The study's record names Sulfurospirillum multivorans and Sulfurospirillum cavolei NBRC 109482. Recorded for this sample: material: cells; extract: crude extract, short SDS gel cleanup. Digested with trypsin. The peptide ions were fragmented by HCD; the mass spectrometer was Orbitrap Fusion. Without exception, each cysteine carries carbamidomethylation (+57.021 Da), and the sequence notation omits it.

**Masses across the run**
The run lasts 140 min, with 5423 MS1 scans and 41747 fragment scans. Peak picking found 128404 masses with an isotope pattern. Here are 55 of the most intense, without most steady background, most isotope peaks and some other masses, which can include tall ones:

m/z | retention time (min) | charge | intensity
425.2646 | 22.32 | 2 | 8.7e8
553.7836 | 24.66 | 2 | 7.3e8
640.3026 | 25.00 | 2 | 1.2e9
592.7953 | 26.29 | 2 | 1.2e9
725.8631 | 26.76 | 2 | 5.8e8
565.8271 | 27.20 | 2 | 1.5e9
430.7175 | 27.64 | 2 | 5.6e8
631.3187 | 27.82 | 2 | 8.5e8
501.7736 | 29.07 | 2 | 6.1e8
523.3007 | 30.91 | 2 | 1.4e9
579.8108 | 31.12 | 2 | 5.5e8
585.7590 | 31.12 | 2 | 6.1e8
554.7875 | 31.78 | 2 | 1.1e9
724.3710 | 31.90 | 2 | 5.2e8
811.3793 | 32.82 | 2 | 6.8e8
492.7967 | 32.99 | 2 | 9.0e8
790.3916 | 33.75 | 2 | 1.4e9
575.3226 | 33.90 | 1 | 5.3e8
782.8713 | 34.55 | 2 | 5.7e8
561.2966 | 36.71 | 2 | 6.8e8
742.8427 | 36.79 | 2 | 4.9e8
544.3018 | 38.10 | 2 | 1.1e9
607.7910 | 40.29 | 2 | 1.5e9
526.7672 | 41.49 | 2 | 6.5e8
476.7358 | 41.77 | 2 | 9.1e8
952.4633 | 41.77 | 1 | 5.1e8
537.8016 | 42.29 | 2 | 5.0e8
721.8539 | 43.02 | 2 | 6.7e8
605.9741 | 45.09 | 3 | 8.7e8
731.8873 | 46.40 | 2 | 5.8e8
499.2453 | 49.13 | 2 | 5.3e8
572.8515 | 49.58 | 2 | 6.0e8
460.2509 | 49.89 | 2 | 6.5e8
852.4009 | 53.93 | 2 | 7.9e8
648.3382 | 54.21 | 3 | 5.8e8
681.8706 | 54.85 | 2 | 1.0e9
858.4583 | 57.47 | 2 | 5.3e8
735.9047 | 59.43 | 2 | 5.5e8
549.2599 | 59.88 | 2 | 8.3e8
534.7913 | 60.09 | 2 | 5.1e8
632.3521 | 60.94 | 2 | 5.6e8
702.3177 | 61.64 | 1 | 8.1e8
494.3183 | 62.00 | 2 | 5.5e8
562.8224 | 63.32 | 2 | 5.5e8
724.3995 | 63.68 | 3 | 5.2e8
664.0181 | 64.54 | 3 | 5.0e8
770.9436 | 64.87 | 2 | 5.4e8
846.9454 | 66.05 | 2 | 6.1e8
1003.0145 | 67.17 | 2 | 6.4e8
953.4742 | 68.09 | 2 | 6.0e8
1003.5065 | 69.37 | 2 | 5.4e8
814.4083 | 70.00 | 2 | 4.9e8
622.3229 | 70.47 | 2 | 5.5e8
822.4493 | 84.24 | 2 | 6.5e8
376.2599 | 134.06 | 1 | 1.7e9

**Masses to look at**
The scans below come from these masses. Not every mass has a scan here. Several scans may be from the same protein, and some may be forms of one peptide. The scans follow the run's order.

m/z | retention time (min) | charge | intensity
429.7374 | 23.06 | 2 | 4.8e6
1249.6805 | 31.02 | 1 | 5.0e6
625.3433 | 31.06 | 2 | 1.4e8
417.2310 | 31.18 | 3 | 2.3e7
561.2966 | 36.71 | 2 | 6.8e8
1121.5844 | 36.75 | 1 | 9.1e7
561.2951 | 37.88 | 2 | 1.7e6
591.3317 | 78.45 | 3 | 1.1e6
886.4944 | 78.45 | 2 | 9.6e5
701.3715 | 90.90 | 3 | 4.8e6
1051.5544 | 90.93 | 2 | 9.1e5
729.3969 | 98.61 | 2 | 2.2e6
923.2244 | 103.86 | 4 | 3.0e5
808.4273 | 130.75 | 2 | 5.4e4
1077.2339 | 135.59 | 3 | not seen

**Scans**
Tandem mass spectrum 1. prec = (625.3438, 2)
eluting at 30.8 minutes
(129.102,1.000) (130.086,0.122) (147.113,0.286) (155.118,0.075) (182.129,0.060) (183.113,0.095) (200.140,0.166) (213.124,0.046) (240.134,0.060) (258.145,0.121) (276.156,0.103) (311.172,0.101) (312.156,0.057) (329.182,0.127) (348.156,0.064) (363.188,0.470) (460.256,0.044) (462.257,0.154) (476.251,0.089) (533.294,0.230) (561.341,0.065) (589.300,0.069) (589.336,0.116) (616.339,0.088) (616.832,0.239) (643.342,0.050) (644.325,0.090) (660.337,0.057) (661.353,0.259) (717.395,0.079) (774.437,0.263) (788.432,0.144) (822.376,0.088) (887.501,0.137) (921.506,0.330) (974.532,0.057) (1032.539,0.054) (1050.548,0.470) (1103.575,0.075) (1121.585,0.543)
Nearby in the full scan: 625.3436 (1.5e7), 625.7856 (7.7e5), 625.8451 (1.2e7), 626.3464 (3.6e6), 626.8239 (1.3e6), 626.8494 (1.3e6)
Proposed sequence: KAEFIQAVSEK
Match confidence: 0.99
Source protein: DNA-binding protein HU-beta (hup, A0AA86ALK1)
Peaks accounted for:
147.113 → y1
276.156 → y2
363.188 → y3
462.257 → y4
533.294 → y5
661.353 → y6
774.437 → y7
921.506 → y8
1050.548 → y9
1121.585 → y10
200.140 → b2
329.182 → b3
476.251 → b4
589.336 → b5
717.395 → b6
788.432 → b7
887.501 → b8
974.532 → b9
1103.575 → b10
129.102 → y1-H2O
130.086 → y1-NH3
258.145 → y2-H2O
643.342 → y6-H2O
644.325 → y6-NH3
1032.539 → y9-H2O
182.129 → b2-H2O
183.113 → b2-NH3
311.172 → b3-H2O
312.156 → b3-NH3
561.341 → a5
616.339 → parent-H2O++
616.832 → parent-NH3++
348.156 → AEF internal
460.256 → FIQA internal

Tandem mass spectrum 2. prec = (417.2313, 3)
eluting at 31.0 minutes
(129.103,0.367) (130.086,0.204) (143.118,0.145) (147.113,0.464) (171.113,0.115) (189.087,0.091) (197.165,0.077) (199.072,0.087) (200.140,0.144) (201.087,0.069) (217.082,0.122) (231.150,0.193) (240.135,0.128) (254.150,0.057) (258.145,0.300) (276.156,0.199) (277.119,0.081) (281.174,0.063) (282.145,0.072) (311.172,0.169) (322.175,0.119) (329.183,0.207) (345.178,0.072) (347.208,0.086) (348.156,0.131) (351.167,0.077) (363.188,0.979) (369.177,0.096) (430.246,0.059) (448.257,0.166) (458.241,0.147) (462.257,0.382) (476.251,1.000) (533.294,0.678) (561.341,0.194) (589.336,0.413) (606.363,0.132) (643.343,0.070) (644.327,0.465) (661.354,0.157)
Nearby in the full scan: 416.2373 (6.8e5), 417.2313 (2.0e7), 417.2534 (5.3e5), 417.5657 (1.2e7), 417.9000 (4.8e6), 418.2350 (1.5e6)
The same neutral mass as scan 1, at another charge and at about the same time. Shared peaks include that scan's b4, b5, y1, y2, y3, y4, y5 and y6.
Proposed sequence: KAEFIQAVSEK
Match confidence: 0.99
Source protein: DNA-binding protein HU-beta (hup, A0AA86ALK1)
Peaks accounted for:
147.113 → y1
276.156 → y2
363.188 → y3
462.257 → y4
533.294 → y5
661.354 → y6
200.140 → b2
329.183 → b3
476.251 → b4
589.336 → b5
129.103 → y1-H2O
130.086 → y1-NH3
258.145 → y2-H2O
345.178 → y3-H2O
643.343 → y6-H2O
644.327 → y6-NH3
322.175 → y6-H2O++
311.172 → b3-H2O
458.241 → b4-H2O
448.257 → a4
561.341 → a5
143.118 → AV-CO internal
171.113 → AV internal
189.087 → SE-CO internal
199.072 → SE-H2O internal
201.087 → AE internal
217.082 → SE internal
277.119 → EF internal
348.156 → AEF internal

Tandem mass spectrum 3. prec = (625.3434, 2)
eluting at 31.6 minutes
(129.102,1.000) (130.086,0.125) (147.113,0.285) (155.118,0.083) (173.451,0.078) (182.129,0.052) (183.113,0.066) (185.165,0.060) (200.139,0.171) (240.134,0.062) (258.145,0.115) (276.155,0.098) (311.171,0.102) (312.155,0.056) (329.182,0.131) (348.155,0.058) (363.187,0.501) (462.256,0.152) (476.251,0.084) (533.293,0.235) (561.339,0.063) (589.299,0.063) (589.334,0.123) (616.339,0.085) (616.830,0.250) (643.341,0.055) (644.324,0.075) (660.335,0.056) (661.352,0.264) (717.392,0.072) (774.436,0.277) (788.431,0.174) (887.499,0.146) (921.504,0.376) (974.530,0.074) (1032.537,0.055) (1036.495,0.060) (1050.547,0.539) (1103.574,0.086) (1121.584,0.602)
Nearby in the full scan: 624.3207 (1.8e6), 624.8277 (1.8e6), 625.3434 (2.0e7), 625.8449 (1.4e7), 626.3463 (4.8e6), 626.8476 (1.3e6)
Same neutral mass as scan 2, at another charge. Recurring here: that scan's b4, b5, y1, y2, y3, y4, y5 and y6.
Proposed sequence: KAEFIQAVSEK
Match confidence: 0.99
Source protein: DNA-binding protein HU-beta (hup, A0AA86ALK1)
Peaks accounted for:
147.113 → y1
276.155 → y2
363.187 → y3
462.256 → y4
533.293 → y5
661.352 → y6
774.436 → y7
921.504 → y8
1050.547 → y9
1121.584 → y10
200.139 → b2
329.182 → b3
476.251 → b4
589.334 → b5
717.392 → b6
788.431 → b7
887.499 → b8
974.530 → b9
1103.574 → b10
129.102 → y1-H2O
130.086 → y1-NH3
258.145 → y2-H2O
643.341 → y6-H2O
644.324 → y6-NH3
1032.537 → y9-H2O
182.129 → b2-H2O
183.113 → b2-NH3
311.171 → b3-H2O
312.155 → b3-NH3
561.339 → a5
616.339 → parent-H2O++
616.830 → parent-NH3++
348.155 → AEF internal

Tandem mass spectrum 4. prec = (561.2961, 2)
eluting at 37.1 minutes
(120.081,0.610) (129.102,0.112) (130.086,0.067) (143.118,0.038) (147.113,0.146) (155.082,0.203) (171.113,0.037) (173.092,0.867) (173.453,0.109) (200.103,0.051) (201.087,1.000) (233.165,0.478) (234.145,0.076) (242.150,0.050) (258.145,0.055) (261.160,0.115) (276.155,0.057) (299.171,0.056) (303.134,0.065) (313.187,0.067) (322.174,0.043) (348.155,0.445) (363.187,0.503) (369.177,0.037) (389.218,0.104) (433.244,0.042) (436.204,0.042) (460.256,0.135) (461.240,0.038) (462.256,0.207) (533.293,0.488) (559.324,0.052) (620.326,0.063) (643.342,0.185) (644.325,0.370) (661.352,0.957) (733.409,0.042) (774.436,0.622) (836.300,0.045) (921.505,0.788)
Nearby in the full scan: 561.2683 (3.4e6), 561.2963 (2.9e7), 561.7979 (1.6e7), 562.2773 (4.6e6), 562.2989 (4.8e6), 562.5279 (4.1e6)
Compared with scan 2, the neutral mass is about 128.09 Da lighter. Recurring here: that scan's y1, y2, y3, y4, y5 and y6. Shifted by that mass: scan 2's b3 to 201.087 (b2 here), b4 to 348.155 (b3 here), b5 to 461.240 (b4 here).
Proposed sequence: AEFIQAVSEK
Match confidence: 0.99
Source protein: DNA-binding protein HU-beta (hup, A0AA86ALK1)
Peaks accounted for:
147.113 → y1
276.155 → y2
363.187 → y3
462.256 → y4
533.293 → y5
661.352 → y6
774.436 → y7
921.505 → y8
201.087 → b2
348.155 → b3
461.240 → b4
129.102 → y1-H2O
130.086 → y1-NH3
258.145 → y2-H2O
643.342 → y6-H2O
644.325 → y6-NH3
322.174 → y6-H2O++
173.092 → a2
433.244 → a4
143.118 → AV-CO internal
171.113 → AV internal
200.103 → QA internal
233.165 → FI-CO internal
242.150 → IQ internal
261.160 → FI internal
299.171 → QAV internal
313.187 → IQA internal
389.218 → FIQ internal
460.256 → FIQA internal
120.081 → imm(F)

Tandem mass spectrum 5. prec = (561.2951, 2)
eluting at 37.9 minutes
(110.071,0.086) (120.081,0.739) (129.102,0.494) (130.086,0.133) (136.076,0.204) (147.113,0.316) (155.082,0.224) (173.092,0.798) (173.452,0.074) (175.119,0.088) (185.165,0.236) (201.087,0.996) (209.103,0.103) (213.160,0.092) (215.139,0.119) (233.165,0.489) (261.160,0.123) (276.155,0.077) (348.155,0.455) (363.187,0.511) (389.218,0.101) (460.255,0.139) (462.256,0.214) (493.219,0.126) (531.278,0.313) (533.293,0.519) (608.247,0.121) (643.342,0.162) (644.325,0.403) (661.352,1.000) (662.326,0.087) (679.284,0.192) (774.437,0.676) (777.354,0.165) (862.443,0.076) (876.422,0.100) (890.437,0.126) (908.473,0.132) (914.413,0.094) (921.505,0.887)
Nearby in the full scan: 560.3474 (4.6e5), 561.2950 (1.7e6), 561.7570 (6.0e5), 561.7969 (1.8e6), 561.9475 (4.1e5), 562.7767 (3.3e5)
Same precursor as scan 4. Shared peaks include scan 4's y1, y2, y3, y4, y5, y6, y7 and y8.
Proposed sequence: AEFIQAVSEK
Match confidence: 0.99
Source protein: DNA-binding protein HU-beta (hup, A0AA86ALK1)
Peaks accounted for:
147.113 → y1
276.155 → y2
363.187 → y3
462.256 → y4
533.293 → y5
661.352 → y6
774.437 → y7
921.505 → y8
201.087 → b2
348.155 → b3
129.102 → y1-H2O
130.086 → y1-NH3
643.342 → y6-H2O
644.325 → y6-NH3
173.092 → a2
233.165 → FI-CO internal
261.160 → FI internal
389.218 → FIQ internal
460.255 → FIQA internal
120.081 → imm(F)

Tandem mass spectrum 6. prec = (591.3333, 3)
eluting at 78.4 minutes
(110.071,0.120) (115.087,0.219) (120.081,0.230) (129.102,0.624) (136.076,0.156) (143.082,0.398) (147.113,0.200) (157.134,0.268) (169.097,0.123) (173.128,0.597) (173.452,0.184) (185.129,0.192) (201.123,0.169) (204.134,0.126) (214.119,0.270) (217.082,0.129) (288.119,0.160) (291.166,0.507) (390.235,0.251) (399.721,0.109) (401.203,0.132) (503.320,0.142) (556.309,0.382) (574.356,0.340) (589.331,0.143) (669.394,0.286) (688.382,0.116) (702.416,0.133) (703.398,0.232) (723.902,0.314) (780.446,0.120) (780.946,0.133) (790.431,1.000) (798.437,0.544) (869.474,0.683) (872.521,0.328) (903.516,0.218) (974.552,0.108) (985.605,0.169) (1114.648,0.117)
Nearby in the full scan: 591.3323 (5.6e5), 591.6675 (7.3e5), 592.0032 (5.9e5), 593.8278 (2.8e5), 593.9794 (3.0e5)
Proposed sequence: KAVDAALEAISEALVSGK
Match confidence: 0.99
Source protein: DNA-binding protein HU-beta (hup, A0AA86ALK1)
Peaks accounted for:
147.113 → y1
204.134 → y2
291.166 → y3
390.235 → y4
503.320 → y5
574.356 → y6
703.398 → y7
790.431 → y8
903.516 → y9
974.552 → y10
556.309 → b6
669.394 → b7
798.437 → b8
399.721 → b8++
869.474 → b9
129.102 → y1-H2O
115.087 → AA-CO internal
143.082 → AA internal
157.134 → AL-CO internal
173.128 → IS-CO internal
185.129 → AL internal
201.123 → IS internal
217.082 → SE internal
288.119 → SEA internal
401.203 → EAIS internal

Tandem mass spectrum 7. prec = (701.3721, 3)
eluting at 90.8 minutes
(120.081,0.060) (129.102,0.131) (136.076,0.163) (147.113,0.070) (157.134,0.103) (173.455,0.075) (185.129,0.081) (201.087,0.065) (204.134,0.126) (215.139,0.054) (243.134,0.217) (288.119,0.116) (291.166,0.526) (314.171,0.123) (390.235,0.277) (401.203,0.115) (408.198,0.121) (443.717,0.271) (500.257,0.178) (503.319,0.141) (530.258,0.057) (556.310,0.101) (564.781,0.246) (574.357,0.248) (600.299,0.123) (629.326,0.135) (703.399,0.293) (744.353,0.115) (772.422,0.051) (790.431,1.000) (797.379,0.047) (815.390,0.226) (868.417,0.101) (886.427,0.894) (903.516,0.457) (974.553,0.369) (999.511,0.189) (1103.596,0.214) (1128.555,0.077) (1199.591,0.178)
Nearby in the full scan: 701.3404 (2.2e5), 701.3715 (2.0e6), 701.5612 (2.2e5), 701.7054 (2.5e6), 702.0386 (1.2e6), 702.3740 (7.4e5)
Compared with scan 6, the neutral mass is about 330.12 Da heavier. Shared peaks include that scan's y3, y4, y5, y6, y7, y8, y9 and y10. Moved by the same mass, divided by the ion's charge: scan 6's b6 to 886.427 (b9 here), b7 to 999.511 (b10 here), b8 to 1128.555 (b11 here), b8++ to 564.781 (b11++ here), b9 to 1199.591 (b12 here).
Proposed sequence: DSQKAVDAALEAISEALVSGK
Match confidence: 0.99
Source protein: DNA-binding protein HU-beta (hup, A0AA86ALK1)
Peaks accounted for:
147.113 → y1
204.134 → y2
291.166 → y3
390.235 → y4
503.319 → y5
574.357 → y6
703.399 → y7
790.431 → y8
903.516 → y9
974.553 → y10
1103.596 → y11
530.258 → b5
629.326 → b6
744.353 → b7
815.390 → b8
408.198 → b8++
886.427 → b9
443.717 → b9++
999.511 → b10
500.257 → b10++
1128.555 → b11
564.781 → b11++
1199.591 → b12
600.299 → b12++
129.102 → y1-H2O
772.422 → y8-H2O
797.379 → b8-H2O
868.417 → b9-H2O
157.134 → AL-CO internal
185.129 → AL internal
201.087 → EA internal
215.139 → LE-CO internal
243.134 → LE internal
288.119 → SEA internal
314.171 → ALE internal
401.203 → EAIS internal

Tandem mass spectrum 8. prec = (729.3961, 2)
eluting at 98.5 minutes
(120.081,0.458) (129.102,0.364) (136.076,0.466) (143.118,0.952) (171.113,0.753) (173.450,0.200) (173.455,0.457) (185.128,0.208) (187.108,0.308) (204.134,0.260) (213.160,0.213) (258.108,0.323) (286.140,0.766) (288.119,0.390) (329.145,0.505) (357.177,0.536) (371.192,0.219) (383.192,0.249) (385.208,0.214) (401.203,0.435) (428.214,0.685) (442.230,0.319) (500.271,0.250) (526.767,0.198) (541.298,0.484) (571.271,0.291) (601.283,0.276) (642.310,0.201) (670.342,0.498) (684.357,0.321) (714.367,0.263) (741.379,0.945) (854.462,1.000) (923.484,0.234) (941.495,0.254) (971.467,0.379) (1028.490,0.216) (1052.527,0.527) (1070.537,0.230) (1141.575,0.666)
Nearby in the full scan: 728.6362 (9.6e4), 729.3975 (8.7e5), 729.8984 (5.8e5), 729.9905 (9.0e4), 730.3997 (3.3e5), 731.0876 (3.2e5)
Proposed sequence: DAALEAISEALVAGK
Match confidence: 0.75
Not ruled out: another sequence or form (confidence 0.25)
Source protein: a variant or close relative of DNA-binding protein HU-beta (hup, A0AA86ALK1), if the peptide is right
Peaks accounted for:
204.134 → y2
258.108 → b3
371.192 → b4
571.271 → b6
684.357 → b7
971.467 → b10
129.102 → y1-H2O
187.108 → y2-NH3

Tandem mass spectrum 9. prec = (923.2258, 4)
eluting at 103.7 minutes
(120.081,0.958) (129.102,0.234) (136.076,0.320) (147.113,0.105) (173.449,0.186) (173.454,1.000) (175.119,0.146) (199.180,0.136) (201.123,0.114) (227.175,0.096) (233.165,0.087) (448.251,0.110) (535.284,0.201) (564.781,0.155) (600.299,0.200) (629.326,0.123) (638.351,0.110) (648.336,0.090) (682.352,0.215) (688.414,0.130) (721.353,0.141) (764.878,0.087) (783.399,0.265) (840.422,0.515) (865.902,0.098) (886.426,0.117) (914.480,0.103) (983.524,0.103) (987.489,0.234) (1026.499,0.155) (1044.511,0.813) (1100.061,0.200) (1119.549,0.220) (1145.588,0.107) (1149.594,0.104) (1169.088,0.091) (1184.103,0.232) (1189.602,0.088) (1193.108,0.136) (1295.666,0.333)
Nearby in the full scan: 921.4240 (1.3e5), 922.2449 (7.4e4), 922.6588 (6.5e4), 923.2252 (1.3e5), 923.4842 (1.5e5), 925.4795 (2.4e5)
Proposed sequence: DSQKAVDAALEAISEALVSGKDVSFIGFGTFSTATR isolated at M+1
Match confidence: 0.90
Source protein: DNA-binding protein HU-beta (hup, A0AA86ALK1)
Peaks accounted for:
175.119 → y1
448.251 → y4
535.284 → y5
682.352 → y6
783.399 → y7
840.422 → y8
987.489 → y9
1044.511 → y10
1145.588 → y22++
629.326 → b6
886.426 → b9
564.781 → b11++
600.299 → b12++
764.878 → b15++
1100.061 → b22++
1149.594 → b23++
1193.108 → b24++
1026.499 → y10-H2O
1184.103 → b24-H2O++
201.123 → IS internal
120.081 → imm(F)

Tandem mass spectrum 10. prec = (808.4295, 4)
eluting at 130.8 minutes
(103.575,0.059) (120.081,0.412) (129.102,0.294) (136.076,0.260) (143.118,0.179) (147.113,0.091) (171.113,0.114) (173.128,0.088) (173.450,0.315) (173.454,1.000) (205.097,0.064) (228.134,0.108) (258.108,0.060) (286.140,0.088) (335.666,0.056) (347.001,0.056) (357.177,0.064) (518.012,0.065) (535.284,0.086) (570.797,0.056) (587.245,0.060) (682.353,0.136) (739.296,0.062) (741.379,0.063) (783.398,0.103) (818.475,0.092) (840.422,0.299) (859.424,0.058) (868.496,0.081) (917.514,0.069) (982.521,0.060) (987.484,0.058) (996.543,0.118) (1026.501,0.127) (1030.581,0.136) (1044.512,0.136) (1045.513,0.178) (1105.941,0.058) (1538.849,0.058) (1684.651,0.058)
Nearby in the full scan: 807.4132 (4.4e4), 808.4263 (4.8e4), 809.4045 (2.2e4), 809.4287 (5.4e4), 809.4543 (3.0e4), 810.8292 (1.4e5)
Proposed sequence: AVDAALEAISEALVAGKEVSFIGFGTFSTATR isolated at M+2
Match confidence: 0.90
Source protein: a variant or close relative of DNA-binding protein HU-beta (hup, A0AA86ALK1)
Peaks accounted for:
535.284 → y5
682.353 → y6
783.398 → y7
840.422 → y8
987.484 → y9
1044.512 → y10
171.113 → b2
286.140 → b3
357.177 → b4
741.379 → b8
1026.501 → y10-H2O
143.118 → a2
228.134 → VAG internal
258.108 → DAA internal
120.081 → imm(F)
1045.513 → y10 isotope

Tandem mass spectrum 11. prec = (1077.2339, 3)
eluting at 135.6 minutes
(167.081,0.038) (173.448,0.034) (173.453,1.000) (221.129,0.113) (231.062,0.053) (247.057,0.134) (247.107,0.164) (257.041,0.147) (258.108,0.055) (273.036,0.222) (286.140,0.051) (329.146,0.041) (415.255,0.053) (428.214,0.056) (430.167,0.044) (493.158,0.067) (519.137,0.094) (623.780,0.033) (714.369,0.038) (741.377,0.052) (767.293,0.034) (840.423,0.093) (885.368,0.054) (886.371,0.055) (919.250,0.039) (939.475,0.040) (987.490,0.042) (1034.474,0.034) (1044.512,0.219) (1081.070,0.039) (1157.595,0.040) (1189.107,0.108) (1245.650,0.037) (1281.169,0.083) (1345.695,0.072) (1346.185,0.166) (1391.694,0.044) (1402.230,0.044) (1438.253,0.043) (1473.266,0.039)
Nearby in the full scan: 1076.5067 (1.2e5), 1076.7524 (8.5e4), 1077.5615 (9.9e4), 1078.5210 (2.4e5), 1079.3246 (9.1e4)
Proposed sequence: AVDAALEAISEALVAGKEVSFIGFGTFSTATR isolated at M+1
Match confidence: 0.90
Source protein: a variant or close relative of DNA-binding protein HU-beta (hup, A0AA86ALK1)
Peaks accounted for:
840.423 → y8
987.490 → y9
1044.512 → y10
1157.595 → y11
1391.694 → y13
286.140 → b3
428.214 → b5
741.377 → b8

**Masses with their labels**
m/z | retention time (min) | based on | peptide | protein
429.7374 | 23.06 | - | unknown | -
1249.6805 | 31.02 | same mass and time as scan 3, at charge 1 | KAEFIQAVSEK | hup
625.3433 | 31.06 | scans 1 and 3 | KAEFIQAVSEK | hup
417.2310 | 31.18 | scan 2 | KAEFIQAVSEK | hup
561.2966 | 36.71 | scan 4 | AEFIQAVSEK | hup
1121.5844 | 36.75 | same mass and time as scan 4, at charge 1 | AEFIQAVSEK | hup
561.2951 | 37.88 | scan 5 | AEFIQAVSEK | hup
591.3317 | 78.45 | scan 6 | KAVDAALEAISEALVSGK | hup
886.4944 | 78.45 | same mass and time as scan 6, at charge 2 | KAVDAALEAISEALVSGK | hup
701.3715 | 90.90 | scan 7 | DSQKAVDAALEAISEALVSGK | hup
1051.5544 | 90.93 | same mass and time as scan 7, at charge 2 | DSQKAVDAALEAISEALVSGK | hup
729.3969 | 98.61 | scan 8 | DAALEAISEALVAGK (uncertain) | a variant or close relative of hup, if the peptide is right
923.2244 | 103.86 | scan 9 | DSQKAVDAALEAISEALVSGKDVSFIGFGTFSTATR isolated at M+1 | hup
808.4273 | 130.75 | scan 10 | AVDAALEAISEALVAGKEVSFIGFGTFSTATR isolated at M+2 | a variant or close relative of hup
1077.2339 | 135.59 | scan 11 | AVDAALEAISEALVAGKEVSFIGFGTFSTATR isolated at M+1 | a variant or close relative of hup

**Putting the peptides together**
- Scans 1, 2, 3, 4, 5, 6, 7, 9, 10 and 11: 6 peptides of DNA-binding protein HU-beta (hup, A0AA86ALK1) or of its close relatives. Scan 8 may belong here too.